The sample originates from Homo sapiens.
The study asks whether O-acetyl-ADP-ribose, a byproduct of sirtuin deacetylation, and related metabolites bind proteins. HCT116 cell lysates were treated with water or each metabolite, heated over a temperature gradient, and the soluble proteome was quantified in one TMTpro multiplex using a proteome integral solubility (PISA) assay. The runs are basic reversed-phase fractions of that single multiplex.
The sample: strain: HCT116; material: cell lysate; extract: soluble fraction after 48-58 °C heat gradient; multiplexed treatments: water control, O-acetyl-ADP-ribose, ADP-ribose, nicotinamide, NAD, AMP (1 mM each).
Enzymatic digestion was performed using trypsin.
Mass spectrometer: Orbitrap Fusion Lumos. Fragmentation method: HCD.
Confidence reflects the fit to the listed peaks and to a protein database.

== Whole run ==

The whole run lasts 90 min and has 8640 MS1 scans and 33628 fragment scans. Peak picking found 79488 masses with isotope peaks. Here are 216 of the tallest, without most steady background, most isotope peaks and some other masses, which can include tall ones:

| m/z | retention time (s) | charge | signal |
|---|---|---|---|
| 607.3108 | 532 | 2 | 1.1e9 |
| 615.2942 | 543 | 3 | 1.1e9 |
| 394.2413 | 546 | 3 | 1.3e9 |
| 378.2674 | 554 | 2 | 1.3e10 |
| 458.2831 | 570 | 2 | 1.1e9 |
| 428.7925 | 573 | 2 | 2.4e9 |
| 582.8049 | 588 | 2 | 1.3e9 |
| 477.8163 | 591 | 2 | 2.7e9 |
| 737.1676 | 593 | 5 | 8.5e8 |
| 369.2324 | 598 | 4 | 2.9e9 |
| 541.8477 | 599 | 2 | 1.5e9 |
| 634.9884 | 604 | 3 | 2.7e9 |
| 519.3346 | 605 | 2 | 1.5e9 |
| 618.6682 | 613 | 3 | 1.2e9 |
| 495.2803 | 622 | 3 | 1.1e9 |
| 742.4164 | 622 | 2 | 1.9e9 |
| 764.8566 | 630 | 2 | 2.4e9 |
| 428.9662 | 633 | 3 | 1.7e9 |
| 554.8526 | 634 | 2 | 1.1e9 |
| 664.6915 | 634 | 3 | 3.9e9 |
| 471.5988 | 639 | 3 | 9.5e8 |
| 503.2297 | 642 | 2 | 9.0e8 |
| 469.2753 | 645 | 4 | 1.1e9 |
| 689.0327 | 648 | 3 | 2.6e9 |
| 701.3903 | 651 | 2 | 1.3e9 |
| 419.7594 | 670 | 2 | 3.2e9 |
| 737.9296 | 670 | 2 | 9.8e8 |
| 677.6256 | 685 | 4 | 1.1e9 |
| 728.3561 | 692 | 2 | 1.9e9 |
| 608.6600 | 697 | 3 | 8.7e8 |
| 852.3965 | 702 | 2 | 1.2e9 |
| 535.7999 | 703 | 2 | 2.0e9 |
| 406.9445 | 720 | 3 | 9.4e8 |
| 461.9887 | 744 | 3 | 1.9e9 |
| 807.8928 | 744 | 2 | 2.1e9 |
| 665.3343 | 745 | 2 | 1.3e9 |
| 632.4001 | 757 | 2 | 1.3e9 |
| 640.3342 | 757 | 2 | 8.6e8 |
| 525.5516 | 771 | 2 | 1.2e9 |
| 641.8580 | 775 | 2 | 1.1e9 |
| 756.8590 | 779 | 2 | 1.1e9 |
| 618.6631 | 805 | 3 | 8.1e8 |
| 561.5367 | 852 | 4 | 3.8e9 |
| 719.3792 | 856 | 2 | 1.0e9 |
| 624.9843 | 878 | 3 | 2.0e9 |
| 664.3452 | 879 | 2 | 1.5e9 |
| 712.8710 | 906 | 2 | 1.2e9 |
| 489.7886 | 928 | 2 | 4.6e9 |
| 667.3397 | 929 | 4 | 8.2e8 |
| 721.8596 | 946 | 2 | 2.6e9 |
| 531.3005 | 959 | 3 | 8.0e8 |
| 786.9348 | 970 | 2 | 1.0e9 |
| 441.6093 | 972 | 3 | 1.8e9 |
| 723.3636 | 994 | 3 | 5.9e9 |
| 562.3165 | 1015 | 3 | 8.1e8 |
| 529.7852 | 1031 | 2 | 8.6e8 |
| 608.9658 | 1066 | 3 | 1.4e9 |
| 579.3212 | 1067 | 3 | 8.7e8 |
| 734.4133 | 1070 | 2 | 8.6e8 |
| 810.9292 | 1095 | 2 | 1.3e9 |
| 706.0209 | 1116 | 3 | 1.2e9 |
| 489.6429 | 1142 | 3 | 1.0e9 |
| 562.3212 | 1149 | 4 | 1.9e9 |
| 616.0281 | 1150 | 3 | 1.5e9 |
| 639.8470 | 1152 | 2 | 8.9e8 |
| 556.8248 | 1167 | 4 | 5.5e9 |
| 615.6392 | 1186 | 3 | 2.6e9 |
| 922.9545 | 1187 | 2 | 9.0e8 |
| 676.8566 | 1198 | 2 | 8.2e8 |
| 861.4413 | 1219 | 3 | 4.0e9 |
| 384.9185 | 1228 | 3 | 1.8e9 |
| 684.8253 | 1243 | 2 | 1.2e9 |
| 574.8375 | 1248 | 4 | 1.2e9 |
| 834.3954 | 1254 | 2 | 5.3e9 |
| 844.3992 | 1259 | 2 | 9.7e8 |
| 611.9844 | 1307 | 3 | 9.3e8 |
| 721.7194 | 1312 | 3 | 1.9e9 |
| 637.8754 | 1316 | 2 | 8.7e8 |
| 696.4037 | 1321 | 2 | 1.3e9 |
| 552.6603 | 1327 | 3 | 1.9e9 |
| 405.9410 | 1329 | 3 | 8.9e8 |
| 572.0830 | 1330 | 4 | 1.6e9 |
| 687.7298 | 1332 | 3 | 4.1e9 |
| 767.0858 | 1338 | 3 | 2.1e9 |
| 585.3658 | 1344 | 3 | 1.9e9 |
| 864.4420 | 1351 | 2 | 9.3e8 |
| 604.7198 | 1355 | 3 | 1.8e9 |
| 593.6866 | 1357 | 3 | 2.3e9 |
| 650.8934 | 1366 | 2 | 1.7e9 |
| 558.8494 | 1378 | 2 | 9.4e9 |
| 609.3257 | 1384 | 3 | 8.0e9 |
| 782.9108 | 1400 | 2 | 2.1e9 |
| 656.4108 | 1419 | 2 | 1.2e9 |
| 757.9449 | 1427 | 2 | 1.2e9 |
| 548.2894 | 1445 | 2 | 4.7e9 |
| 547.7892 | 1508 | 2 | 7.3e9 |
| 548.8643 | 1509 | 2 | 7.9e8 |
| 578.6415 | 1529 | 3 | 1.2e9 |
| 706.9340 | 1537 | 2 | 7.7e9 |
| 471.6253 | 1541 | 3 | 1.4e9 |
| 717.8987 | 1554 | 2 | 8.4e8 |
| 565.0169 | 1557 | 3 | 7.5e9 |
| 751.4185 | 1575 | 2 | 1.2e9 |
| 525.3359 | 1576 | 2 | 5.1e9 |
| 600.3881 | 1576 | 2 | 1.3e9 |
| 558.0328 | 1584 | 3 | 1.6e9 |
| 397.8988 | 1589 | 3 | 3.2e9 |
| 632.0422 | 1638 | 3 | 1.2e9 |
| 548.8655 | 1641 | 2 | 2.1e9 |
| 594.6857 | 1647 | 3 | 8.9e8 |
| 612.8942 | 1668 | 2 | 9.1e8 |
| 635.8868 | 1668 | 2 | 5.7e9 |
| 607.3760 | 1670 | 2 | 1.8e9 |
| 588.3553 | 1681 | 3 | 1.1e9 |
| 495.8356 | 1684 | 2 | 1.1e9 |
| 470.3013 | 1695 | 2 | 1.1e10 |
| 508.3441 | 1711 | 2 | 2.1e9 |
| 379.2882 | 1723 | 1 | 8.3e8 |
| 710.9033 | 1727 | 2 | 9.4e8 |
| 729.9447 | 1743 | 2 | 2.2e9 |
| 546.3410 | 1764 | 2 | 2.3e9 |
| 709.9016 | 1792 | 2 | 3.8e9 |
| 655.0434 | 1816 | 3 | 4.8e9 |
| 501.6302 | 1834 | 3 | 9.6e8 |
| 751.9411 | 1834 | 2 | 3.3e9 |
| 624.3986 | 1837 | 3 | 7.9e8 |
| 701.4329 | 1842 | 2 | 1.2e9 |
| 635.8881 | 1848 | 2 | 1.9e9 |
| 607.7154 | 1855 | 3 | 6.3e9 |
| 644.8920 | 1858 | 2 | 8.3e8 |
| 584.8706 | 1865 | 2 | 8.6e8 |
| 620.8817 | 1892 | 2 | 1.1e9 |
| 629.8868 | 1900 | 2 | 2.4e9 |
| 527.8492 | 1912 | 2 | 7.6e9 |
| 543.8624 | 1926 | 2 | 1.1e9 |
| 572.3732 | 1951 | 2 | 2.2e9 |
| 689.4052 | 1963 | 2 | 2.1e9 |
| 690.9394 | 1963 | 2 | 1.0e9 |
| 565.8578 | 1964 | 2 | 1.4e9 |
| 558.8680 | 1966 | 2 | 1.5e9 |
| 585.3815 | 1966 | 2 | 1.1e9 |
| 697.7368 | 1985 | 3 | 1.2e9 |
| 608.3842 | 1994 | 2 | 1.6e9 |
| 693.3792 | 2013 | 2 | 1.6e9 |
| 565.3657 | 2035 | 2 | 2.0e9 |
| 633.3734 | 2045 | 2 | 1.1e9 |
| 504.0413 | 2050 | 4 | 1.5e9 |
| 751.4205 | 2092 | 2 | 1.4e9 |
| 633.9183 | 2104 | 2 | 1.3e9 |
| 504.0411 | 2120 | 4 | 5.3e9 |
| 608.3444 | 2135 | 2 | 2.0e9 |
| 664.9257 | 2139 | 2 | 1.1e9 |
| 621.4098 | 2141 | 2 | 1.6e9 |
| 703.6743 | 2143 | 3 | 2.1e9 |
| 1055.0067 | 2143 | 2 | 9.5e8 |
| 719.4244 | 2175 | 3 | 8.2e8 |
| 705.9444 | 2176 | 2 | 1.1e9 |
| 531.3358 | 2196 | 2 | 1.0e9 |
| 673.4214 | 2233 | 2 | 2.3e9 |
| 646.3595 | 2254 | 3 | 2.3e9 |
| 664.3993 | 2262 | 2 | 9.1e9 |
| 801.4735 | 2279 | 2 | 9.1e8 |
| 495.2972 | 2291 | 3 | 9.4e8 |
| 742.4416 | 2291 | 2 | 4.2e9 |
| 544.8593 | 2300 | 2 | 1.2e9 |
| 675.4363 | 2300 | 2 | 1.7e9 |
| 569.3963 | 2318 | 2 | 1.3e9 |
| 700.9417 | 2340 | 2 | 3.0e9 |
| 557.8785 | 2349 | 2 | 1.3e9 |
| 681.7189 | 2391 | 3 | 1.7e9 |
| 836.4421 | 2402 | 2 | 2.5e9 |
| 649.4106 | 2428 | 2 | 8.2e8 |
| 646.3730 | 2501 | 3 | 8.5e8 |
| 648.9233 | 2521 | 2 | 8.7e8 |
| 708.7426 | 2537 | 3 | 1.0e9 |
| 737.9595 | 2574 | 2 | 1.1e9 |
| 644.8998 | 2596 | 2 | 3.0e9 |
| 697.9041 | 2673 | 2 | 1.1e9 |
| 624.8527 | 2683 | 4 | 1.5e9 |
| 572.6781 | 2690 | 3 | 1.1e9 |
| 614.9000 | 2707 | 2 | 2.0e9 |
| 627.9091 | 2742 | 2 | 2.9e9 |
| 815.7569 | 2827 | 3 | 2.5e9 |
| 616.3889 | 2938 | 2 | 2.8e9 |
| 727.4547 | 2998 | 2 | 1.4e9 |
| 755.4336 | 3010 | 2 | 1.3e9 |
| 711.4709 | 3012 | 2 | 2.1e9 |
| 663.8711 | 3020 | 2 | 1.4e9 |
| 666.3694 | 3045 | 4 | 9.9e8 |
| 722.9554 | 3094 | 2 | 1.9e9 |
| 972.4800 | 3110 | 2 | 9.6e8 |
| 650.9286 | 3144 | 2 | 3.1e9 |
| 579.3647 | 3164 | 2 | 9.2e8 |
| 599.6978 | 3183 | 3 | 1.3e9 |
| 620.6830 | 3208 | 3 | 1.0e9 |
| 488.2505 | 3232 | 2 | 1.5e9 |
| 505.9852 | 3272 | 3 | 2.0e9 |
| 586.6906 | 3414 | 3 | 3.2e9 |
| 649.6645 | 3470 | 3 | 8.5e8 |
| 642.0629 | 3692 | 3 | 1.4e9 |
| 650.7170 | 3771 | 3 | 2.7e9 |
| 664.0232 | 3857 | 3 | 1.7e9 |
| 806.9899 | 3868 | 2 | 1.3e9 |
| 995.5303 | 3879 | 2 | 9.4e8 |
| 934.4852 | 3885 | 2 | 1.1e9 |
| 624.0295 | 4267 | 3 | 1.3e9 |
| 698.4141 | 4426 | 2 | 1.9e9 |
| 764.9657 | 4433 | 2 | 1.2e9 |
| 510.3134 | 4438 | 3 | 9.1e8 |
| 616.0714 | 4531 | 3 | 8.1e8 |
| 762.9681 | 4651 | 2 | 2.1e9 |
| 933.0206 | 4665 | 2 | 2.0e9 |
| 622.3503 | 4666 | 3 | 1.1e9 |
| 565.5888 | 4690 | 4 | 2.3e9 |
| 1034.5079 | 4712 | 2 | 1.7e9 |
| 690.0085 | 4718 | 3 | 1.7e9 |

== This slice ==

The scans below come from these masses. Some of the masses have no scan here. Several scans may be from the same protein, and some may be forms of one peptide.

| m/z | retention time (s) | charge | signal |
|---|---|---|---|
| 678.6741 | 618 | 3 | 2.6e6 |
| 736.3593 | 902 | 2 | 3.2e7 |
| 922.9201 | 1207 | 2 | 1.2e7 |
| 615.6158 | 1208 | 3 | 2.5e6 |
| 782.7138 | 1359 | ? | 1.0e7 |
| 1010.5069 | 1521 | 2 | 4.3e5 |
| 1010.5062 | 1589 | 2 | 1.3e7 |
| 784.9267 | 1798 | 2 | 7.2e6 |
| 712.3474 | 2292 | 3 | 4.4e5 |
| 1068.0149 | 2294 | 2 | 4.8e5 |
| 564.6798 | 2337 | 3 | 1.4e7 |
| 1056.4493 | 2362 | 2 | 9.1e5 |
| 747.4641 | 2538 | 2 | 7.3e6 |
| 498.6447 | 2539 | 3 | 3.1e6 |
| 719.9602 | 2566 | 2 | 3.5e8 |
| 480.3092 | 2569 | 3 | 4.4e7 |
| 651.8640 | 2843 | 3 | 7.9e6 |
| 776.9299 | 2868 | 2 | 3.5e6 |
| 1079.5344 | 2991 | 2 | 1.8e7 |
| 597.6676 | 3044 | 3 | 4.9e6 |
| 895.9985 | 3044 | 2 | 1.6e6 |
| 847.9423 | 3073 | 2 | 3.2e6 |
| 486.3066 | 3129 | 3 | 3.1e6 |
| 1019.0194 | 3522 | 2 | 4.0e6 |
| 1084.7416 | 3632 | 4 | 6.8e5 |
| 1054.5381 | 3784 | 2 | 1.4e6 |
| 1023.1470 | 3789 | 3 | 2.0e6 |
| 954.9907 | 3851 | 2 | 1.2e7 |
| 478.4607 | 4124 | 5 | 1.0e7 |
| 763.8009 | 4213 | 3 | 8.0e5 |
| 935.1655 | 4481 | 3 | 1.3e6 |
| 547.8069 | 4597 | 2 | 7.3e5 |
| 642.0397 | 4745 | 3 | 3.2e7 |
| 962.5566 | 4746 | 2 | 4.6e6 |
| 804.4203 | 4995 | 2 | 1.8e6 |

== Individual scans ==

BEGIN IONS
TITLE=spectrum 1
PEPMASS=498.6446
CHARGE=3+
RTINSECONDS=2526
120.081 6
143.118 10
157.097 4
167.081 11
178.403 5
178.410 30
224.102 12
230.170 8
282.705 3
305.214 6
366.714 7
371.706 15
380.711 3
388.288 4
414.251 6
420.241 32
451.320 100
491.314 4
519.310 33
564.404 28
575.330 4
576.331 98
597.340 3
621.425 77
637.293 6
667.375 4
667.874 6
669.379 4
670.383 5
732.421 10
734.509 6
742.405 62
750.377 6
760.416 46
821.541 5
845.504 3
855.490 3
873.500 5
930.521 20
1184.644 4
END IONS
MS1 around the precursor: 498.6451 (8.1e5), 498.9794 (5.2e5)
Matched peaks: 451.320 = y(1) +K(+304.21); 564.404 = y(2) +L; 282.705 = y(2)++; 621.425 = y(3) +G; 734.509 = y(4) +L; 821.541 = y(5) +S; 420.241 = b(1) +(+304.21)-D; 519.310 = b(2) +V; 576.331 = b(3) +G; 760.416 = b(5) +PS; 873.500 = b(6) +L; 930.521 = b(7) +G; 742.405 = b(5)-H2O; 855.490 = b(6)-H2O; 491.314 = a(2); 732.421 = a(5); 845.504 = a(6); 157.097 = int VG; 305.214 = intact tag
Peptide matches:
- (+304.21)-DVGPSLGLK(+304.21) [0.99]

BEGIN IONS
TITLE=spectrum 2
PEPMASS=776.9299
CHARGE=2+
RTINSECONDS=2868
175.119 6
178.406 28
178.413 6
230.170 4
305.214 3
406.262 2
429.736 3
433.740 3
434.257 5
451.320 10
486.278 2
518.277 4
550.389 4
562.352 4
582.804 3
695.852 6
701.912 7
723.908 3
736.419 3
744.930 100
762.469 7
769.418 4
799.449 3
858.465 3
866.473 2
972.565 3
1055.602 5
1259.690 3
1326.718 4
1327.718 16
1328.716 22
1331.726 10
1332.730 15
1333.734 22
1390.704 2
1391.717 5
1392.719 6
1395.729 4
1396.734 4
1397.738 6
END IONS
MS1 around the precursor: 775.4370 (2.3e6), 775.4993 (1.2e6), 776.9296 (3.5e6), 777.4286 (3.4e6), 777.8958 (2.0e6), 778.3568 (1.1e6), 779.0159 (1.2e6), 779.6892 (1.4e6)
Matched peaks: 175.119 = y(1) +R; 972.565 = y(8); 434.257 = b(1) +(+304.21)-E; 1055.602 = y(9)-CH4SO; 858.465 = b(5)-CH4SO; 406.262 = a(1); 744.930 = precursor-CH4SO++; 305.214 = intact tag
Peptide matches:
- (+304.21)-EM(+15.99)VQNLMVLR [0.90]

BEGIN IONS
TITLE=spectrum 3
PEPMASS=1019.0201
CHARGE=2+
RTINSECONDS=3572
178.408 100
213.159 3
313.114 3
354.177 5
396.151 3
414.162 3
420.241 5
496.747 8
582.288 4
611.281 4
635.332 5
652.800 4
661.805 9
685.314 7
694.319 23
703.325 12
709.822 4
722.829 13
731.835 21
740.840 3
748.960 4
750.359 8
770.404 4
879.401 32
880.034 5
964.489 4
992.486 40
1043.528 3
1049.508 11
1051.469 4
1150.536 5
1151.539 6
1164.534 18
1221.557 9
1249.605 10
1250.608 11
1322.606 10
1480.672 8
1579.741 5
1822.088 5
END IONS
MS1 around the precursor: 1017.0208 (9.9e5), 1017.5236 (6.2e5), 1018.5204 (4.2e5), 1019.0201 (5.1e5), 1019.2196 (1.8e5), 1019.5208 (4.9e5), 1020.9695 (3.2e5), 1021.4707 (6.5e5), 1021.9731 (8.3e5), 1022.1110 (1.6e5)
Matched peaks: 635.332 = b(3) +(+304.21)-SQD; 750.359 = b(4) +D; 879.401 = b(5) +E; 992.486 = b(6) +I; 1049.508 = b(7) +G; 1164.534 = b(8) +D; 1221.557 = b(9) +G; 1322.606 = b(10) +T; 1480.672 = b(12) +TG; 1579.741 = b(13) +V; 964.489 = a(6)
Peptide matches:
- (+304.21)-SQDDEIGDGTTGVVVLAG [0.99]

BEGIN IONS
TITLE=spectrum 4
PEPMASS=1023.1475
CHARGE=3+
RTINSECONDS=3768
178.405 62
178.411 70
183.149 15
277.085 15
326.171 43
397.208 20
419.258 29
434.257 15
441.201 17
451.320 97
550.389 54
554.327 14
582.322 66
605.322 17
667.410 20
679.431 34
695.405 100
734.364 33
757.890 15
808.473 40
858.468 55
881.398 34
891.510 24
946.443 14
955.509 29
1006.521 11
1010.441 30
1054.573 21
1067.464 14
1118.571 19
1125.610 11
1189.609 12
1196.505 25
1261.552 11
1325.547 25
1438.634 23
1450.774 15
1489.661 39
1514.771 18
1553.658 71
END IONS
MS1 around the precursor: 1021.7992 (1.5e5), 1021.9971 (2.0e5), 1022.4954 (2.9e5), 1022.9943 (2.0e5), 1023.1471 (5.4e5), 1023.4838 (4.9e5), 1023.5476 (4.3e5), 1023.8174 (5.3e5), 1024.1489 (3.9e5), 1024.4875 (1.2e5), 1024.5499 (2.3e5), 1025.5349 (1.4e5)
Matched peaks: 451.320 = y(1) +K(+304.21); 550.389 = y(2) +V; 679.431 = y(3) +E; 808.473 = y(4) +E; 955.509 = y(5) +M(+15.99); 1118.571 = y(6) +Y; 1189.609 = y(7) +A; 1514.771 = y(10) +PLD; 757.890 = y(10)++; 434.257 = b(1) +(+304.21)-E; 605.322 = b(3) +GN; 734.364 = b(4) +E; 881.398 = b(5) +M(+15.99); 1010.441 = b(6) +E; 1067.464 = b(7) +G; 1196.505 = b(8) +E; 1325.547 = b(9) +E; 1438.634 = b(10) +L; 1553.658 = b(11) +D; 891.510 = y(5)-CH4SO; 1054.573 = y(6)-CH4SO; 1125.610 = y(7)-CH4SO; 1450.774 = y(10)-CH4SO; 946.443 = b(6)-CH4SO; 1261.552 = b(9)-CH4SO; 1489.661 = b(11)-CH4SO; 277.085 = int EM(+15.99); 326.171 = int LDP; 397.208 = int PLDA; 441.201 = int DPLD
Peptide matches:
- (+304.21)-EGNEM(+15.99)EGEELDPLDAYM(+15.99)EEVK(+304.21) [0.99]

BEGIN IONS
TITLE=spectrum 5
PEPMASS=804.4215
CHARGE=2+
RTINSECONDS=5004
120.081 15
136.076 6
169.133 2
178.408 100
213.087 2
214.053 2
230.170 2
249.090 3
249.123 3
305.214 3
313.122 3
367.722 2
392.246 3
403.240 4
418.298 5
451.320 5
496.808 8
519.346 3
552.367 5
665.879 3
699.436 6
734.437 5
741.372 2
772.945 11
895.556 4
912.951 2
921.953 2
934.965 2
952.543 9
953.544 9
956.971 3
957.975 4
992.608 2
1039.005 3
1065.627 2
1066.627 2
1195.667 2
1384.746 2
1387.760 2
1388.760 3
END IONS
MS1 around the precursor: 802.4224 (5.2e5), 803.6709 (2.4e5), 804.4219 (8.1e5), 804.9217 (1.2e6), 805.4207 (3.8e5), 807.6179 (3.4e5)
Matched peaks: 313.122 = y(2) +M(+15.99)F; 418.298 = b(1) +(+304.21)-L; 519.346 = b(2) +T; 734.437 = b(4) +SQ; 952.543 = b(6) +AF; 1065.627 = b(7) +I; 249.123 = y(2)-CH4SO; 120.081 = imm F; 305.214 = intact tag; 953.544 = b(6) isotope; 1066.627 = b(7) isotope
Peptide matches:
- (+304.21)-LTSQAFIETM(+15.99)F [0.85]

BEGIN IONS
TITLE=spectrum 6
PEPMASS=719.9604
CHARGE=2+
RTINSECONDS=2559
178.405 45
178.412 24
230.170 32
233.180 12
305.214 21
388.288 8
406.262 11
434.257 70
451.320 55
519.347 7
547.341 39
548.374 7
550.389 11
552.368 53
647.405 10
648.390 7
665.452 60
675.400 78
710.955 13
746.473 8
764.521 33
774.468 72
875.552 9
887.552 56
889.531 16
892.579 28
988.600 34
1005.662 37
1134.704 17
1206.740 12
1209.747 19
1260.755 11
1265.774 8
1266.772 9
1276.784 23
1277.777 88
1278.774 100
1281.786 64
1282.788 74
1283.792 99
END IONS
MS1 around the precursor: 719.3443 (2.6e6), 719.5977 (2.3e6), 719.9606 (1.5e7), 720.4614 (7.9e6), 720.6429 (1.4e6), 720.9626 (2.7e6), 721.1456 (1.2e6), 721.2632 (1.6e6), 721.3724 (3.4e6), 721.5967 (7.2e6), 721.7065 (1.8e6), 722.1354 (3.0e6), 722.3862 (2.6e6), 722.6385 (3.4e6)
Matched peaks: 451.320 = y(1) +K(+304.21); 552.368 = y(2) +T; 665.452 = y(3) +L; 764.521 = y(4) +V; 892.579 = y(5) +Q; 1005.662 = y(6) +L; 434.257 = b(1) +(+304.21)-E; 547.341 = b(2) +L; 675.400 = b(3) +Q; 774.468 = b(4) +V; 887.552 = b(5) +L; 988.600 = b(6) +T; 875.552 = y(5)-NH3; 406.262 = a(1); 519.347 = a(2); 647.405 = a(3); 746.473 = a(4); 710.955 = precursor-H2O++; 305.214 = intact tag
Peptide matches:
- (+304.21)-ELQVLTK(+304.21) [0.99]

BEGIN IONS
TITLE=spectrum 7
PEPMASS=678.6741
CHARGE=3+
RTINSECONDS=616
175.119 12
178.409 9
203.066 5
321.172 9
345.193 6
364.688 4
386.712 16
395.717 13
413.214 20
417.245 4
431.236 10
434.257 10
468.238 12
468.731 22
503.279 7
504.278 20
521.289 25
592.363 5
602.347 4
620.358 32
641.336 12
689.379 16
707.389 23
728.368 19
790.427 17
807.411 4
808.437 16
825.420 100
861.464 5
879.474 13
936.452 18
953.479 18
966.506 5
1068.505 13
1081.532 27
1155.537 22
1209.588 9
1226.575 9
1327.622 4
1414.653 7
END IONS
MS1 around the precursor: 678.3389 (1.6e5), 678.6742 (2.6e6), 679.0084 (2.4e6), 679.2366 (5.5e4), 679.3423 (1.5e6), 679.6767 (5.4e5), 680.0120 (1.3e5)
Matched peaks: 175.119 = y(1) +R; 417.245 = y(3) +LE; 504.278 = y(4) +S; 641.336 = y(5) +H; 321.172 = y(5)++; 728.368 = y(6) +S; 364.688 = y(6)++; 825.420 = y(7) +P; 413.214 = y(7)++; 953.479 = y(8) +Q; 1068.505 = y(9) +D; 1155.537 = y(10) +S; 1226.575 = y(11) +A; 1327.622 = y(12) +T; 1414.653 = y(13) +S; 434.257 = b(1) +(+304.21)-E; 521.289 = b(2) +S; 620.358 = b(3) +V; 707.389 = b(4) +S; 808.437 = b(5) +T; 879.474 = b(6) +A; 966.506 = b(7) +S; 1081.532 = b(8) +D; 1209.588 = b(9) +Q; 807.411 = y(7)-H2O; 936.452 = y(8)-NH3; 468.238 = y(8)-H2O++; 468.731 = y(8)-NH3++; 503.279 = b(2)-H2O; 602.347 = b(3)-H2O; 689.379 = b(4)-H2O; 790.427 = b(5)-H2O; 861.464 = b(6)-H2O; 592.363 = a(3); 203.066 = int SD
Peptide matches:
- (+304.21)-ESVSTASDQPSHSLER [0.99]

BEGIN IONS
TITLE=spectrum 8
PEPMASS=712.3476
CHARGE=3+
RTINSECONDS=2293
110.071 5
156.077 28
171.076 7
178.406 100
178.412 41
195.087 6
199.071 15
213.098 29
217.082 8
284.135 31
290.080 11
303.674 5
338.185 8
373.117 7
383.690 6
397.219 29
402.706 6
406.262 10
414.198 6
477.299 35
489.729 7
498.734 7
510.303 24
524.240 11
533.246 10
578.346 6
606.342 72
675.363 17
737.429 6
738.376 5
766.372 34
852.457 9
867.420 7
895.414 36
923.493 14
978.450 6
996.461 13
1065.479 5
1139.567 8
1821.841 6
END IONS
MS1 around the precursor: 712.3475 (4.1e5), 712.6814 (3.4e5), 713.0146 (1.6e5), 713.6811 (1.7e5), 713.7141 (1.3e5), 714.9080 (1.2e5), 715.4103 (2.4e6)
Matched peaks: 156.077 = y(1) +H; 213.098 = y(2) +G; 284.135 = y(3) +A; 397.219 = y(4) +L; 510.303 = y(5) +L; 737.429 = y(7) +NI; 852.457 = y(8) +D; 923.493 = y(9) +A; 1139.567 = y(11) +SE; 406.262 = b(1) +(+304.21)-T; 477.299 = b(2) +A; 606.342 = b(3) +E; 766.372 = b(4) +C(+57.02); 895.414 = b(5) +E; 996.461 = b(6) +T; 195.087 = y(2)-H2O; 978.450 = b(6)-H2O; 1065.479 = b(7)-H2O; 578.346 = a(3); 738.376 = a(4); 867.420 = a(5); 199.071 = int SE-H2O; 217.082 = int SE; 290.080 = int EC(+57.02); 414.198 = int ADNI; 110.071 = imm H
Peptide matches:
- (+304.21)-TAEC(+57.02)ETSEADNILLAGH [0.99]

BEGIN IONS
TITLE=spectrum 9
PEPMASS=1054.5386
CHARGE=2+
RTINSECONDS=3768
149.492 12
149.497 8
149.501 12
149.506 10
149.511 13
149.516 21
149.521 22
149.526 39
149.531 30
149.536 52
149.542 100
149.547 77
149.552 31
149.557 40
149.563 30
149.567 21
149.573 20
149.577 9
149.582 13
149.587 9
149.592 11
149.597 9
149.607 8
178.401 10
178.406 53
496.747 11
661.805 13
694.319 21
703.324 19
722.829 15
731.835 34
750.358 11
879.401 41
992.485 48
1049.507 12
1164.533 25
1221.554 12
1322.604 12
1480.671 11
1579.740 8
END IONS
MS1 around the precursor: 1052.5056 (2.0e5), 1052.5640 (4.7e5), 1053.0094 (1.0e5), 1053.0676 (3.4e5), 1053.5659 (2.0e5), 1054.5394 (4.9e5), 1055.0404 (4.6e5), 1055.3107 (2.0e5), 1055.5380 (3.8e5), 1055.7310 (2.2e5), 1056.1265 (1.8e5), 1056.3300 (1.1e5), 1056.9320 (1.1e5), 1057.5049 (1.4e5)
Against scan 3, the neutral mass is about 71.04 Da heavier. Shared peaks include scan 3's b(5), b(6), b(7), b(8), b(9), b(10), b(12) and b(13).
Matched peaks: 750.358 = b(4); 879.401 = b(5) +E; 992.485 = b(6) +I; 1049.507 = b(7) +G; 1164.533 = b(8) +D; 1221.554 = b(9) +G; 1322.604 = b(10) +T; 1480.671 = b(12) +TG; 1579.740 = b(13) +V
Peptide matches:
- (+304.21)-SQDDEIGDGTTGVVVLAGA [0.99]

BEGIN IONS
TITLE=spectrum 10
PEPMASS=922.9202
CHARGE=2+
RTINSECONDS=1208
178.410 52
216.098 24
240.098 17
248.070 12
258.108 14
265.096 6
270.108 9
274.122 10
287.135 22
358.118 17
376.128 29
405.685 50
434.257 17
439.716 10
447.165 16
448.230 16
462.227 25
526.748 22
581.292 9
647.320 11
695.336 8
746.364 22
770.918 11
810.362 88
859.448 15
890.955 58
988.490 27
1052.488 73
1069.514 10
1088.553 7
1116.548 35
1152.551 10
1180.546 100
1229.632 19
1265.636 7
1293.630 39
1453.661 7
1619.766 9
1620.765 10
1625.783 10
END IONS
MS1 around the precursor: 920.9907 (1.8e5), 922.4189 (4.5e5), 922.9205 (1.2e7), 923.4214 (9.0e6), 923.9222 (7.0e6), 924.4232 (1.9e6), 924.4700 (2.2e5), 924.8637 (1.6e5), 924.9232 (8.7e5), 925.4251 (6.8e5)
Matched peaks: 434.257 = b(1) +(+304.21)-E; 581.292 = b(2) +M(+15.99); 695.336 = b(3) +N; 810.362 = b(4) +D; 1052.488 = b(6) +IE; 1180.546 = b(7) +Q; 1293.630 = b(8) +I; 1453.661 = b(9) +C(+57.02); 287.135 = y(3)-H2O; 746.364 = b(4)-CH4SO; 859.448 = b(5)-CH4SO; 988.490 = b(6)-CH4SO; 1116.548 = b(7)-CH4SO; 1229.632 = b(8)-CH4SO; 1152.551 = a(7); 1265.636 = a(8); 358.118 = int C(+57.02)SQ-H2O; 376.128 = int C(+57.02)SQ; 447.165 = int C(+57.02)SQA
Peptide matches:
- (+304.21)-EM(+15.99)NDIEQIC(+57.02)SQAS [0.99]

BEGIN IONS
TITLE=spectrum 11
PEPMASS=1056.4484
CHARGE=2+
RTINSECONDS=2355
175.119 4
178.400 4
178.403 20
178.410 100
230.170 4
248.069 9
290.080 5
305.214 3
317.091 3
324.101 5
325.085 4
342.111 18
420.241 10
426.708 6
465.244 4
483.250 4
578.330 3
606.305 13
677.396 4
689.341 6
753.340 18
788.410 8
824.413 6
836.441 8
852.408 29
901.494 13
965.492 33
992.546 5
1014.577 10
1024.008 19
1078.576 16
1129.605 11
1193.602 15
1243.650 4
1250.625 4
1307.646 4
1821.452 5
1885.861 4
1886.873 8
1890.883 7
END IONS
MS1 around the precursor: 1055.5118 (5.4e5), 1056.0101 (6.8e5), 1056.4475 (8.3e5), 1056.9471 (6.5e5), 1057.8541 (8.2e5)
Matched peaks: 342.111 = y(2) +C(+57.02)Y; 420.241 = b(1) +(+304.21)-D; 606.305 = b(3) +GE; 753.340 = b(4) +M(+15.99); 852.408 = b(5) +V; 965.492 = b(6) +L; 1078.576 = b(7) +L; 1193.602 = b(8) +D; 1250.625 = b(9) +G; 1307.646 = b(10) +G; 324.101 = y(2)-H2O; 689.341 = b(4)-CH4SO; 788.410 = b(5)-CH4SO; 901.494 = b(6)-CH4SO; 1014.577 = b(7)-CH4SO; 1129.605 = b(8)-CH4SO; 1243.650 = b(10)-CH4SO; 824.413 = a(5); 305.214 = intact tag
Peptide matches:
- (+304.21)-DGEM(+15.99)VLLDGGC(+57.02)ESSC(+57.02)Y [0.99]

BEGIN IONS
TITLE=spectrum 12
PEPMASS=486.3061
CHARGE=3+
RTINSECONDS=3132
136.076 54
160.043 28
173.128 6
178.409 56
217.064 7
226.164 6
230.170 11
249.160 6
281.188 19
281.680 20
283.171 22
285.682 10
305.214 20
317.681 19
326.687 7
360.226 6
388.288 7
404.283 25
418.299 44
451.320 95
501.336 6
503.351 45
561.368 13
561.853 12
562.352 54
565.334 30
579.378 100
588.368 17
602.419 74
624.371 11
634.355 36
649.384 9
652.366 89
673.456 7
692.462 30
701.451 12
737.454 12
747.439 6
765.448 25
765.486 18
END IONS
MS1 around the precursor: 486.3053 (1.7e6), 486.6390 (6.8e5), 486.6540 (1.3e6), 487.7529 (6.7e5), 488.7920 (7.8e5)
Matched peaks: 451.320 = y(1) +K(+304.21); 226.164 = y(1)++; 579.378 = y(2) +Q; 692.462 = y(3) +I; 418.299 = b(1) +(+304.21)-L; 565.334 = b(2) +M(+15.99); 652.366 = b(3) +S; 765.448 = b(4) +L; 561.368 = y(2)-H2O; 562.352 = y(2)-NH3; 281.680 = y(2)-NH3++; 501.336 = b(2)-CH4SO; 588.368 = b(3)-CH4SO; 634.355 = b(3)-H2O; 701.451 = b(4)-CH4SO; 747.439 = b(4)-H2O; 624.371 = a(3); 737.454 = a(4); 305.214 = intact tag
Peptide matches:
- (+304.21)-LM(+15.99)SLIQK(+304.21) [0.99]

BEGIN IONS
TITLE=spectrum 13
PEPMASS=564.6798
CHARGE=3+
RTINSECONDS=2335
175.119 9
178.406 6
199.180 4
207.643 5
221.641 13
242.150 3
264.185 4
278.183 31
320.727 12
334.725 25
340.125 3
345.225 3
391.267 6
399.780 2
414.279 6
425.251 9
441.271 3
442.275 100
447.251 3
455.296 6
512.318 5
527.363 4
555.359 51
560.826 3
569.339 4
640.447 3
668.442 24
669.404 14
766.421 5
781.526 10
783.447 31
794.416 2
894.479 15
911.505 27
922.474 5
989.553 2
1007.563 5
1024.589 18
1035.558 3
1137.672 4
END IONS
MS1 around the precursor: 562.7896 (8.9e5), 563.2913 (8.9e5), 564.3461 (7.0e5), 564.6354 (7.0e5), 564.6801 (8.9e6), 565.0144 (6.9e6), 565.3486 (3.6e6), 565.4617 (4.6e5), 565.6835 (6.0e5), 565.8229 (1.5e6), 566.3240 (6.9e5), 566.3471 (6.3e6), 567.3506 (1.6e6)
Matched peaks: 175.119 = y(1) +R; 345.225 = y(3) +AV; 669.404 = y(6) +NLP; 783.447 = y(7) +N; 911.505 = y(8) +Q; 1024.589 = y(9) +L; 442.275 = b(1) +(+304.21)-H; 221.641 = b(1)++; 555.359 = b(2) +L; 278.183 = b(2)++; 668.442 = b(3) +L; 334.725 = b(3)++; 781.526 = b(4) +L; 391.267 = b(4)++; 455.296 = b(5)++ +Q; 512.318 = b(6)++ +N; 1137.672 = b(7) +N; 569.339 = b(7)++; 425.251 = y(4)-NH3; 766.421 = y(7)-NH3; 894.479 = y(8)-NH3; 1007.563 = y(9)-NH3; 560.826 = b(7)-NH3++; 414.279 = a(1); 527.363 = a(2); 640.447 = a(3); 242.150 = int LQ
Peptide matches:
- (+304.21)-HLLLQNNLPAVR [0.99]

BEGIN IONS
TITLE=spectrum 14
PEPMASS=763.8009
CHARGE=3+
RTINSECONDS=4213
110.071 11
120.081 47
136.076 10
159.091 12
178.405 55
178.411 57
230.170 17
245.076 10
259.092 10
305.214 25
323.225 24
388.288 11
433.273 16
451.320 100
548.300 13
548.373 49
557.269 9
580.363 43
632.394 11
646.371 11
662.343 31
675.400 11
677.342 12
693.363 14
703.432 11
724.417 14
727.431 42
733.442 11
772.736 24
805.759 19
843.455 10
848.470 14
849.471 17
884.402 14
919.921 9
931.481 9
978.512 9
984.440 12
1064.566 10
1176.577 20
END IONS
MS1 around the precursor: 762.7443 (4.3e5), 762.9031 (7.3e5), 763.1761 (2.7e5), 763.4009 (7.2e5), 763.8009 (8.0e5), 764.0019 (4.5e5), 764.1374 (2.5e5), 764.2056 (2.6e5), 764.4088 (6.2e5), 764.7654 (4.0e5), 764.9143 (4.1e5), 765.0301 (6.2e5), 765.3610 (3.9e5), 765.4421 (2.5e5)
Matched peaks: -
Peptide matches: unidentified

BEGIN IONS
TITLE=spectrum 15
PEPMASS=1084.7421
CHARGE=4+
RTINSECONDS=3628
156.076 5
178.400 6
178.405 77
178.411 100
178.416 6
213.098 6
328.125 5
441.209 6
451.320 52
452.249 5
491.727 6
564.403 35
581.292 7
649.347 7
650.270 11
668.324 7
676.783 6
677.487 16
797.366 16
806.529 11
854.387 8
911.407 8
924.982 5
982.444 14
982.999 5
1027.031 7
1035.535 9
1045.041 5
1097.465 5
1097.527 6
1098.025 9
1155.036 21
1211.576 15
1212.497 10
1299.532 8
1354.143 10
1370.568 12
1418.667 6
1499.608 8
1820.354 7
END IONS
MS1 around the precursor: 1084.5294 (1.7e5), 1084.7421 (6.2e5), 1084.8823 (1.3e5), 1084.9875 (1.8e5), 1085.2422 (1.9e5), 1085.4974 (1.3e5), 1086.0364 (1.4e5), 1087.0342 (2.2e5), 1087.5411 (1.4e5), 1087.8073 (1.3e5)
Matched peaks: 451.320 = y(1) +K(+304.21); 564.403 = y(2) +I; 677.487 = y(3) +L; 806.529 = y(4) +E; 924.982 = y(13)++; 1097.527 = y(16)++ +DDD; 1155.036 = y(17)++ +D; 1211.576 = y(18)++ +L; 1354.143 = y(21)++ +GDL; 1418.667 = y(22)++ +E; 452.249 = b(1) +(+304.21)-M(+15.99); 581.292 = b(2) +E; 668.324 = b(3) +S; 797.366 = b(4) +E; 854.387 = b(5) +G; 911.407 = b(6) +G; 982.444 = b(7) +A; 1097.465 = b(8) +D; 1212.497 = b(9) +D; 1299.532 = b(10) +S; 1370.568 = b(11) +A; 1499.608 = b(12) +E; 1098.025 = y(16)++ isotope
Peptide matches:
- (+304.21)-M(+15.99)ESEGGADDSAEEGDLLDDDDNEDRGDDQLELIK(+304.21) with an M+1 precursor [0.99]

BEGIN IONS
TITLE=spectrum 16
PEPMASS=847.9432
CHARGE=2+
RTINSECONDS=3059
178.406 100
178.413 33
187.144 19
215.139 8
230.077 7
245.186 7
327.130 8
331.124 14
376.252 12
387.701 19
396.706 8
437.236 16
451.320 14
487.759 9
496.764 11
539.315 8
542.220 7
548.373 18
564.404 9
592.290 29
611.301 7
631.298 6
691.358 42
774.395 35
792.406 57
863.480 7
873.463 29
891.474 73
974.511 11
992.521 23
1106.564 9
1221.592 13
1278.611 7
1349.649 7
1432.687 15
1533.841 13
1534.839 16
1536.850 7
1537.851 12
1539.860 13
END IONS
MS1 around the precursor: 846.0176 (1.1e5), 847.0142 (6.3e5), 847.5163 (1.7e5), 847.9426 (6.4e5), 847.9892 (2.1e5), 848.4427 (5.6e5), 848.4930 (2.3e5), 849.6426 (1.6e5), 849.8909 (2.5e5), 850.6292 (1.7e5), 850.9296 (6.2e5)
Matched peaks: 245.186 = y(2) +IL; 592.290 = b(3) +(+304.21)-DGD; 691.358 = b(4) +V; 792.406 = b(5) +T; 891.474 = b(6) +V; 992.521 = b(7) +T; 1106.564 = b(8) +N; 1221.592 = b(9) +D; 1278.611 = b(10) +G; 1349.649 = b(11) +A; 774.395 = b(5)-H2O; 873.463 = b(6)-H2O; 974.511 = b(7)-H2O; 1432.687 = b(12)-H2O; 863.480 = a(6); 187.144 = int TI-CO; 215.139 = int TI; 230.077 = int ND; 331.124 = int TND
Peptide matches:
- (+304.21)-DGDVTVTNDGATIL [0.99]

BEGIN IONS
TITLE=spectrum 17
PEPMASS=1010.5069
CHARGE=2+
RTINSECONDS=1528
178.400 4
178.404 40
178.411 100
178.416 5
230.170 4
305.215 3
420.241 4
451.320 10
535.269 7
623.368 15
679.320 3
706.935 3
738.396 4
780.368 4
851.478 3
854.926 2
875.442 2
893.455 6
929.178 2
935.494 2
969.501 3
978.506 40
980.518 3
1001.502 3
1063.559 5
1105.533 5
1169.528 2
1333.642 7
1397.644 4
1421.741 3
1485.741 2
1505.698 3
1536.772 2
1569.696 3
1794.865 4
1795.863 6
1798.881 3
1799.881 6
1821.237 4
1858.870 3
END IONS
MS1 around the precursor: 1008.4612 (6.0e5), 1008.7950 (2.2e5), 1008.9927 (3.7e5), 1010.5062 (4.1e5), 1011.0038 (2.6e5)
Matched peaks: 451.320 = y(1) +K(+304.21); 623.368 = y(3) +GD; 738.396 = y(4) +D; 851.478 = y(5) +I; 980.518 = y(6) +E; 1485.741 = y(11); 420.241 = b(1) +(+304.21)-D; 535.269 = b(2) +D; 679.320 = b(4) +GS; 780.368 = b(5) +T; 893.455 = b(6) +L; 1169.528 = b(8) +M(+15.99)E; 1397.644 = b(10) +ID; 1569.696 = b(12) +GD; 1063.559 = y(7)-CH4SO; 1421.741 = y(11)-CH4SO; 1536.772 = y(12)-CH4SO; 875.442 = b(6)-H2O; 1105.533 = b(8)-CH4SO; 1333.642 = b(10)-CH4SO; 1505.698 = b(12)-CH4SO; 978.506 = precursor-CH4SO++; 1001.502 = precursor-H2O++; 305.215 = intact tag
Peptide matches:
- (+304.21)-DDGSTLM(+15.99)EIDGDK(+304.21) [0.99]

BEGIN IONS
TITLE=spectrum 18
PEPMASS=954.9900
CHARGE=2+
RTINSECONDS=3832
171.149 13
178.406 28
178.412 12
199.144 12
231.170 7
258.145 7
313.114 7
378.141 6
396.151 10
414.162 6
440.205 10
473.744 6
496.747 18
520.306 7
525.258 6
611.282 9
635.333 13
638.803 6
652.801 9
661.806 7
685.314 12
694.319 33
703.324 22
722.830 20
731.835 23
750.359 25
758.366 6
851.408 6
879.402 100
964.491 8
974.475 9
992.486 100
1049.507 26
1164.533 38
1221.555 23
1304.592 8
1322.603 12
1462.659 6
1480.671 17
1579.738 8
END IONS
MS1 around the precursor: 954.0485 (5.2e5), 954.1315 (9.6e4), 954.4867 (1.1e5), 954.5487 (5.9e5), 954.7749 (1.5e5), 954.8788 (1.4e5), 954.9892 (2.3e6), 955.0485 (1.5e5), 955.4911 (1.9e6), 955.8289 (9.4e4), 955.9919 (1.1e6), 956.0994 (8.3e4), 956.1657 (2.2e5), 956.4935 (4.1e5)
Relative to scan 3, the neutral mass is about 128.06 Da lighter. The peaks in common include that scan's b(5), b(6), b(7), b(8), b(9), b(10), b(12) and b(13).
Matched peaks: 231.170 = y(2) +VL; 520.306 = b(2) +(+304.21)-SQ; 635.333 = b(3) +D; 750.359 = b(4) +D; 879.402 = b(5) +E; 992.486 = b(6) +I; 1049.507 = b(7) +G; 1164.533 = b(8) +D; 1221.555 = b(9) +G; 1322.603 = b(10) +T; 1480.671 = b(12) +TG; 1579.738 = b(13) +V; 974.475 = b(6)-H2O; 1304.592 = b(10)-H2O; 1462.659 = b(12)-H2O; 851.408 = a(5); 964.491 = a(6); 171.149 = int VV-CO; 199.144 = int VV; 258.145 = int TGV
Peptide matches:
- (+304.21)-SQDDEIGDGTTGVVVL [0.99]

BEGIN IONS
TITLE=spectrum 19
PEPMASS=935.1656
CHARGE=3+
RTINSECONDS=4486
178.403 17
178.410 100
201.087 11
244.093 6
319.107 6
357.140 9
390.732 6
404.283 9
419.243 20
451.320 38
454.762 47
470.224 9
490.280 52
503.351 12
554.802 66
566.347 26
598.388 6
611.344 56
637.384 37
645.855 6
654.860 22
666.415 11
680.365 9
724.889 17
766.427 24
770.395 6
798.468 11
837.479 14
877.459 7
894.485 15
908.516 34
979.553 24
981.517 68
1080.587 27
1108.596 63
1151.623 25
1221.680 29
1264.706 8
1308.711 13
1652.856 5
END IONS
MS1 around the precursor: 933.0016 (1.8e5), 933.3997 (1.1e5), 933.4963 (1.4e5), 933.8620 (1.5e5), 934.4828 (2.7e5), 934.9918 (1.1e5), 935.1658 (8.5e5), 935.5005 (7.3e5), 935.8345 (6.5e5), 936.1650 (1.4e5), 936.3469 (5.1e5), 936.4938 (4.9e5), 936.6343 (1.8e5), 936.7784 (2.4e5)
Matched peaks: 451.320 = y(1) +K(+304.21); 566.347 = y(2) +D; 637.384 = y(3) +A; 766.427 = y(4) +E; 894.485 = y(5) +Q; 981.517 = y(6) +S; 1080.587 = y(7) +V; 1151.623 = y(8) +A; 1264.706 = y(9) +L; 404.283 = b(1) +(+304.21)-V; 503.351 = b(2) +V; 666.415 = b(3) +Y; 837.479 = b(6) +GGG; 908.516 = b(7) +A; 979.553 = b(8) +A; 1108.596 = b(9) +E; 1221.680 = b(10) +I; 1308.711 = b(11) +S; 1652.856 = b(14) +C(+57.02)AL; 877.459 = y(5)-NH3; 201.087 = int AE; 319.107 = int SC(+57.02)A
Peptide matches:
- (+304.21)-VVYGGGAAEISC(+57.02)ALAVSQEADK(+304.21) [0.99]

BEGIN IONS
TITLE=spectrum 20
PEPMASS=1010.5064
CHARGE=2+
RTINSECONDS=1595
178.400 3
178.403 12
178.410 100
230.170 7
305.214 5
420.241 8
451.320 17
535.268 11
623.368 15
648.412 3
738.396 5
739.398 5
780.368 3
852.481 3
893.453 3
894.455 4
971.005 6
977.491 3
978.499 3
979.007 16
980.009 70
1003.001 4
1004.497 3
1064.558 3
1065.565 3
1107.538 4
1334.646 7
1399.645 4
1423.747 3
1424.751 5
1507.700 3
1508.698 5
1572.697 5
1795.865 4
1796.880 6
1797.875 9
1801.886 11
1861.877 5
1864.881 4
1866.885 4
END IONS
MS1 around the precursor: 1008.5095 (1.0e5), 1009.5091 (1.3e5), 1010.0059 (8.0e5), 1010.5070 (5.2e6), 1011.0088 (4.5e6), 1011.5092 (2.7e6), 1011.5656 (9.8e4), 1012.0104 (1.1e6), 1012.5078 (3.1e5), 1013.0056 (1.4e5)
Same precursor as scan 17. Recurring here: that scan's b(1), b(2), b(5), b(6), y(1), y(3) and y(4).
Matched peaks: 451.320 = y(1) +K(+304.21); 623.368 = y(3) +GD; 738.396 = y(4) +D; 420.241 = b(1) +(+304.21)-D; 535.268 = b(2) +D; 780.368 = b(5) +GST; 893.453 = b(6) +L; 305.214 = intact tag
Peptide matches:
- (+304.21)-DDGSTLM(+15.99)EIDGDK(+304.21) [0.99]

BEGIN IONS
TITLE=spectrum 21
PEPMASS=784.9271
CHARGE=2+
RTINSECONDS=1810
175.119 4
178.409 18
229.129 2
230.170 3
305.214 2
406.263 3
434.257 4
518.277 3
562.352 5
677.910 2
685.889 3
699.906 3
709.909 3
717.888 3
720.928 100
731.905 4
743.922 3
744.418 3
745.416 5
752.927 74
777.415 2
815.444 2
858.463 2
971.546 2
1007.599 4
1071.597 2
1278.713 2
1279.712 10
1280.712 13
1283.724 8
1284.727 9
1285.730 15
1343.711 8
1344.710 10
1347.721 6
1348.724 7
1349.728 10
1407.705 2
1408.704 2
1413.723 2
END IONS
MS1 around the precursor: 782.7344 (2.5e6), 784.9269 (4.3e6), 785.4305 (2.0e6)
Matched peaks: 175.119 = y(1) +R; 434.257 = b(1) +(+304.21)-E; 744.418 = y(6)-NH3; 971.546 = y(8)-NH3; 1071.597 = y(9)-CH4SO; 858.463 = b(5)-CH4SO; 406.263 = a(1); 752.927 = precursor-CH4SO++; 305.214 = intact tag
Peptide matches:
- (+304.21)-EM(+15.99)VQNLM(+15.99)VLR [0.60]

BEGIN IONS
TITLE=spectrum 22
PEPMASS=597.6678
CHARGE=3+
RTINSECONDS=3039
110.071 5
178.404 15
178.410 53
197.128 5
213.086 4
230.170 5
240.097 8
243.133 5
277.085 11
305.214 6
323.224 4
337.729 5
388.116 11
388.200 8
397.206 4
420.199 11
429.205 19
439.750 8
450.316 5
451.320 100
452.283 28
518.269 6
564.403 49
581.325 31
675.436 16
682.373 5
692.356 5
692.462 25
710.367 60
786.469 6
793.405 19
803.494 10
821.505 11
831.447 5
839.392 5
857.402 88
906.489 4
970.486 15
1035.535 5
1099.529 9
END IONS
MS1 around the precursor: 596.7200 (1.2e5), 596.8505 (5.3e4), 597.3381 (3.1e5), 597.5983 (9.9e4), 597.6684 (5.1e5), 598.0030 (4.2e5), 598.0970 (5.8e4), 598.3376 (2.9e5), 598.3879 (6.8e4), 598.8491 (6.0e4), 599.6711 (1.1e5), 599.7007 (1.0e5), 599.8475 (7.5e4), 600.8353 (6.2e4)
Matched peaks: 451.320 = y(1) +K(+304.21); 564.403 = y(2) +I; 692.462 = y(3) +Q; 821.505 = y(4) +Q(+0.98); 452.283 = b(1) +(+304.21)-F; 581.325 = b(2) +E; 710.367 = b(3) +E; 857.402 = b(4) +M(+15.99); 970.486 = b(5) +I; 1099.529 = b(6) +Q(+0.98); 675.436 = y(3)-NH3; 803.494 = y(4)-H2O; 692.356 = b(3)-H2O; 793.405 = b(4)-CH4SO; 839.392 = b(4)-H2O; 906.489 = b(5)-CH4SO; 1035.535 = b(6)-CH4SO; 682.373 = a(3); 243.133 = int IQ(+0.98); 277.085 = int EM(+15.99); 305.214 = intact tag
Peptide matches:
- (+304.21)-FEEM(+15.99)IQ(+0.98)QIK(+304.21) [0.99]

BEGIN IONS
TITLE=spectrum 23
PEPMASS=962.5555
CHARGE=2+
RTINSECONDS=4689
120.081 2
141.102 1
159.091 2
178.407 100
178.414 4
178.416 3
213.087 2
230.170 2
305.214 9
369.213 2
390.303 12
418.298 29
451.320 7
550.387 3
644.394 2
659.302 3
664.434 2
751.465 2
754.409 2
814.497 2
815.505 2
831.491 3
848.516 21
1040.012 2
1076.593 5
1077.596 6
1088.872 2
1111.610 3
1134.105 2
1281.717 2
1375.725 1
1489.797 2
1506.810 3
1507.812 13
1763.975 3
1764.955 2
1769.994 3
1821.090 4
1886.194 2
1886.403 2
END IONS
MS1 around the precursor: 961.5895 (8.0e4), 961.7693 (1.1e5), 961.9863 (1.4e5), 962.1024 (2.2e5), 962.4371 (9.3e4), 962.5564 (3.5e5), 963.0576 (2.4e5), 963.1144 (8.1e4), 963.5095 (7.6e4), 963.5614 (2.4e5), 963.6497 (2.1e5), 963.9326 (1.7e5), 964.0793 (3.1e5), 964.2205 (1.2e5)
Matched peaks: 451.320 = y(1) +K(+304.21); 550.387 = y(2) +V; 664.434 = y(3) +N; 751.465 = y(4) +S; 848.516 = y(5) +P; 1506.810 = y(11); 418.298 = b(1) +(+304.21)-I; 644.394 = b(3) +PE; 814.497 = b(5) +GL; 1076.593 = b(7) +FD; 831.491 = y(5)-NH3; 1489.797 = y(11)-NH3; 390.303 = a(1); 659.302 = int PEGLFD; 120.081 = imm F; 305.214 = intact tag; 1077.596 = b(7) isotope
Peptide matches:
- (+304.21)-IPEGLFDPSNVK(+304.21) [0.99]

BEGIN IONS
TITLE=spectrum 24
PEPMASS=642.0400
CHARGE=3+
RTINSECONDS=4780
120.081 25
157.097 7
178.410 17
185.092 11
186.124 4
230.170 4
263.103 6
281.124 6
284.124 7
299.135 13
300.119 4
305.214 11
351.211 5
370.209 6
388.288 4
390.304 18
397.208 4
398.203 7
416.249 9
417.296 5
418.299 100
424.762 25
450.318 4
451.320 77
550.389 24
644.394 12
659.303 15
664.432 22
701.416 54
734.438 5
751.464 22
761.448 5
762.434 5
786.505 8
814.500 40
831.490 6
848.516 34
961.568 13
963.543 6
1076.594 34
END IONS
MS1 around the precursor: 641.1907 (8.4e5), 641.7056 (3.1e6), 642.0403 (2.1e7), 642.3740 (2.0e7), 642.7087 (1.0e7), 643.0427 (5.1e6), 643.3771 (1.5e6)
The same neutral mass as scan 23, in a different charge state, but 2 min later. Recurring here: that scan's b(3), b(5), b(7), y(1), y(2), y(3), y(4) and y(5).
Matched peaks: 451.320 = y(1) +K(+304.21); 550.389 = y(2) +V; 664.432 = y(3) +N; 751.464 = y(4) +S; 848.516 = y(5) +P; 424.762 = y(5)++; 963.543 = y(6) +D; 418.299 = b(1) +(+304.21)-I; 644.394 = b(3) +PE; 701.416 = b(4) +G; 814.500 = b(5) +L; 961.568 = b(6) +F; 1076.594 = b(7) +D; 734.438 = y(4)-NH3; 831.490 = y(5)-NH3; 416.249 = y(5)-NH3++; 390.304 = a(1); 786.505 = a(5); 157.097 = int PS-CO; 185.092 = int PS; 263.103 = int FD; 281.124 = int PSN-H2O; 284.124 = int PEG; 299.135 = int PSN; 300.119 = int DPS; 397.208 = int PEGL; 398.203 = int PSNV; 659.303 = int PEGLFD; 120.081 = imm F; 305.214 = intact tag
Peptide matches:
- (+304.21)-IPEGLFDPSNVK(+304.21) [0.99]

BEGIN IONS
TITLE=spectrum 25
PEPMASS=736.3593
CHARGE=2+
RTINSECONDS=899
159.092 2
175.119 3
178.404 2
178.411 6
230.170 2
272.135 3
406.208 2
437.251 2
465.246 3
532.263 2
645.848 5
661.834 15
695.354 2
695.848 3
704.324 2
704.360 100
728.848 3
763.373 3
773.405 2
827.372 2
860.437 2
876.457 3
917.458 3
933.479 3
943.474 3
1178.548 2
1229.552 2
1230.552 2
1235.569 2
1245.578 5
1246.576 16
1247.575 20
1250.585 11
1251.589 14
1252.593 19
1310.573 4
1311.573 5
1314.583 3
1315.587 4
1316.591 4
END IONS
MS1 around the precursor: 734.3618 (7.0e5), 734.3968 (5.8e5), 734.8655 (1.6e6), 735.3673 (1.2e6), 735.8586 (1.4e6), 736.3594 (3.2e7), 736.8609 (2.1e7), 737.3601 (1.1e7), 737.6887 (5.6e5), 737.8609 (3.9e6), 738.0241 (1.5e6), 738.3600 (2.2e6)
Matched peaks: 175.119 = y(1) +R; 532.263 = y(4) +GWN; 773.405 = y(6) +QI; 860.437 = y(7) +S; 465.246 = b(1) +(+304.21)-C(+57.02); 827.372 = b(4) +M(+15.99)SQ; 272.135 = y(2)-NH3; 943.474 = y(8)-CH4SO; 763.373 = b(4)-CH4SO; 876.457 = b(5)-CH4SO; 933.479 = b(6)-CH4SO; 437.251 = a(1); 704.360 = precursor-CH4SO++; 159.092 = imm W
Peptide matches:
- (+304.21)-C(+57.02)M(+15.99)SQIGWNR [0.90]

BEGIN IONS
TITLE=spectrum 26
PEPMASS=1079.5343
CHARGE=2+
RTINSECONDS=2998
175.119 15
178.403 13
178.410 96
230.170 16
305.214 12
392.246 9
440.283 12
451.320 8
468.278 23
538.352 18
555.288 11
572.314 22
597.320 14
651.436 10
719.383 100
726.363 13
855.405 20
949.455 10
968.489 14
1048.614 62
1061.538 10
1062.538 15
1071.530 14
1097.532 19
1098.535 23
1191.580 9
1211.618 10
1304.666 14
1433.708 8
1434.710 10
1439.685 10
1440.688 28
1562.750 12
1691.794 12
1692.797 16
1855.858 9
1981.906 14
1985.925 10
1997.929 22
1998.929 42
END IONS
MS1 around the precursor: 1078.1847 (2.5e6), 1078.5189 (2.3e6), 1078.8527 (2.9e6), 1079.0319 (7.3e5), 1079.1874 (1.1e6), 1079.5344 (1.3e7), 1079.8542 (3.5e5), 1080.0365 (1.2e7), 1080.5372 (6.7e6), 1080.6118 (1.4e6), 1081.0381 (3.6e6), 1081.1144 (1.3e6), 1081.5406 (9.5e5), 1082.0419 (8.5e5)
Matched peaks: 175.119 = y(1) +R; 572.314 = y(5); 719.383 = y(6) +F; 1061.538 = y(9) +IND; 468.278 = b(1) +(+304.21)-Y; 597.320 = b(2) +E; 726.363 = b(3) +E; 855.405 = b(4) +E; 968.489 = b(5) +L; 1097.532 = b(6) +E; 1439.685 = b(9) +IND; 555.288 = y(5)-NH3; 440.283 = a(1); 305.214 = intact tag; 1098.535 = b(6) isotope
Peptide matches:
- (+304.21)-YEEELEINDFPQTAR [0.99]

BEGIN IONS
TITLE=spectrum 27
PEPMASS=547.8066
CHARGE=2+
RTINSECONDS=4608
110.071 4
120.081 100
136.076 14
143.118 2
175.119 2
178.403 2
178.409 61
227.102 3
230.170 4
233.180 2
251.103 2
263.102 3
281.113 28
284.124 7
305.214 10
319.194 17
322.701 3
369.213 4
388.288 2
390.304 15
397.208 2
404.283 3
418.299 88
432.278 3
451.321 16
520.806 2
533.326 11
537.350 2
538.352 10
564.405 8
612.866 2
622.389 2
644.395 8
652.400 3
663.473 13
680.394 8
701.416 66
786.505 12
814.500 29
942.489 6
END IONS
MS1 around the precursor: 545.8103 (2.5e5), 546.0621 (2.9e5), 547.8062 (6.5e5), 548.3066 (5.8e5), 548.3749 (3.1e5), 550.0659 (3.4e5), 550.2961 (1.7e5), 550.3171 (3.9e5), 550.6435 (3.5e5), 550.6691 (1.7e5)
Matched peaks: 281.113 = y(2) +FD; 418.299 = b(1) +(+304.21)-I; 644.395 = b(3) +PE; 701.416 = b(4) +G; 814.500 = b(5) +L; 263.102 = y(2)-H2O; 390.304 = a(1); 786.505 = a(5); 227.102 = int PE; 284.124 = int PEG; 397.208 = int PEGL; 120.081 = imm F; 305.214 = intact tag
Peptide matches:
- (+304.21)-IPEGLFD [0.40]
- (+304.21)-LPEGIFD [0.40]
I/L variants: identical fragment masses.

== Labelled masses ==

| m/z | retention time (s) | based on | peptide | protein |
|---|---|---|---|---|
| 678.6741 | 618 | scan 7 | (+304.21)-ESVSTASDQPSHSLER | PARD3 |
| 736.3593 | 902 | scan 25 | (+304.21)-C(+57.02)M(+15.99)SQIGWNR | G6PD |
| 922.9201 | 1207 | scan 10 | (+304.21)-EM(+15.99)NDIEQIC(+57.02)SQAS | XPNPEP3 |
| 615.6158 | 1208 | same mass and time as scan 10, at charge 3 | (+304.21)-EM(+15.99)NDIEQIC(+57.02)SQAS | XPNPEP3 |
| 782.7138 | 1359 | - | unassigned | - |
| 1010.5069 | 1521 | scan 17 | (+304.21)-DDGSTLM(+15.99)EIDGDK(+304.21) | ACTL6A |
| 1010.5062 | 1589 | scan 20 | (+304.21)-DDGSTLM(+15.99)EIDGDK(+304.21) | ACTL6A |
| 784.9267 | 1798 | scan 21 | (+304.21)-EM(+15.99)VQNLM(+15.99)VLR (uncertain) | G6PD, if the peptide is right |
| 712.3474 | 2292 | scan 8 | (+304.21)-TAEC(+57.02)ETSEADNILLAGH | USP24 |
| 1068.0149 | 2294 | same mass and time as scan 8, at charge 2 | (+304.21)-TAEC(+57.02)ETSEADNILLAGH | USP24 |
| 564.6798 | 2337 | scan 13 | (+304.21)-HLLLQNNLPAVR | CCT5 |
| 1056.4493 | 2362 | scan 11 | (+304.21)-DGEM(+15.99)VLLDGGC(+57.02)ESSC(+57.02)Y | XPNPEP3 |
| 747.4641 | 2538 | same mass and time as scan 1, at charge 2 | (+304.21)-DVGPSLGLK(+304.21) | PARD3 |
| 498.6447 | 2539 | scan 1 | (+304.21)-DVGPSLGLK(+304.21) | PARD3 |
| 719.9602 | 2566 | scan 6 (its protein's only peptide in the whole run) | (+304.21)-ELQVLTK(+304.21) | PM20D2 (rests on one peptide) |
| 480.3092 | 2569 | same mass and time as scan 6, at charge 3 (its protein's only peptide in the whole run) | (+304.21)-ELQVLTK(+304.21) | PM20D2 (rests on one peptide) |
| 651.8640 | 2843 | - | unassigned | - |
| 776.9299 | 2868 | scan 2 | (+304.21)-EM(+15.99)VQNLMVLR | G6PD |
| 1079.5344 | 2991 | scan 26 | (+304.21)-YEEELEINDFPQTAR | DDX46 |
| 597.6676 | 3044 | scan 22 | (+304.21)-FEEM(+15.99)IQ(+0.98)QIK(+304.21) | CCT5 |
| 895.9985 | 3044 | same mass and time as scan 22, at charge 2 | (+304.21)-FEEM(+15.99)IQ(+0.98)QIK(+304.21) | CCT5 |
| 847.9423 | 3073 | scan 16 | (+304.21)-DGDVTVTNDGATIL | CCT5 |
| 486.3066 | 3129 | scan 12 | (+304.21)-LM(+15.99)SLIQK(+304.21) | XPNPEP3 |
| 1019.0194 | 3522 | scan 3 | (+304.21)-SQDDEIGDGTTGVVVLAG | CCT5 |
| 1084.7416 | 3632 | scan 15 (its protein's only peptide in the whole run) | (+304.21)-M(+15.99)ESEGGADDSAEEGDLLDDDDNEDRGDDQLELIK(+304.21) with an M+1 precursor | HNRNPC (or a close relative) (rests on one peptide) |
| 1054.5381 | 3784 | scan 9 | (+304.21)-SQDDEIGDGTTGVVVLAGA | CCT5 |
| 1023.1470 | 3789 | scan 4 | (+304.21)-EGNEM(+15.99)EGEELDPLDAYM(+15.99)EEVK(+304.21) | DDX46 |
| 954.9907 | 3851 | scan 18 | (+304.21)-SQDDEIGDGTTGVVVL | CCT5 |
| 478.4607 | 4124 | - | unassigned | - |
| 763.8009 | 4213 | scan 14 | unassigned | - |
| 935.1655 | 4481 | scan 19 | (+304.21)-VVYGGGAAEISC(+57.02)ALAVSQEADK(+304.21) | CCT5 |
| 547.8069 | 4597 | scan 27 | (+304.21)-IPEGLFD (I or L uncertain) | ACTL6A (or a close relative) |
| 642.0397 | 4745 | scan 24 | (+304.21)-IPEGLFDPSNVK(+304.21) | ACTL6A (or a close relative) |
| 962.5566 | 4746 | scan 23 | (+304.21)-IPEGLFDPSNVK(+304.21) | ACTL6A (or a close relative) |
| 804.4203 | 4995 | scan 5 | (+304.21)-LTSQAFIETM(+15.99)F | XPNPEP3 |

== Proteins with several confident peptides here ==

- Scans 1 and 7: 2 peptides of Partitioning defective 3 homolog (PARD3, Q8TEW0). These scans cover residues 877-885 and 961-976 of its 1356 residues.
- Scans 2 and 25: 2 peptides of Glucose-6-phosphate 1-dehydrogenase (G6PD, P11413). These scans cover residues 158-166 and 206-215 of its 515 residues. Scan 21 may belong here too.
- Scans 3, 9, 13, 16, 18, 19 and 22: 7 peptides of T-complex protein 1 subunit epsilon (CCT5, P48643). These scans cover residues 65-78, 97-115, 285-293, 312-323 and 418-439 of its 541 residues.
- Scans 4 and 26: 2 peptides of Probable ATP-dependent RNA helicase DDX46 (DDX46, Q7L014). These scans cover residues 216-236 and 932-946 of its 1031 residues.
- Scans 5, 10, 11 and 12: 4 peptides of Xaa-Pro aminopeptidase 3 (XPNPEP3, Q9NQH7). These scans cover residues 79-85, 261-271, 324-339 and 495-507 of its 507 residues.
- Scans 17, 20, 23, 24 and 27: 3 peptides of Actin-like protein 6A (ACTL6A, O96019). These scans cover residues 48-60 and 304-315 of its 429 residues. 2 of the peptides could also come from a close relative.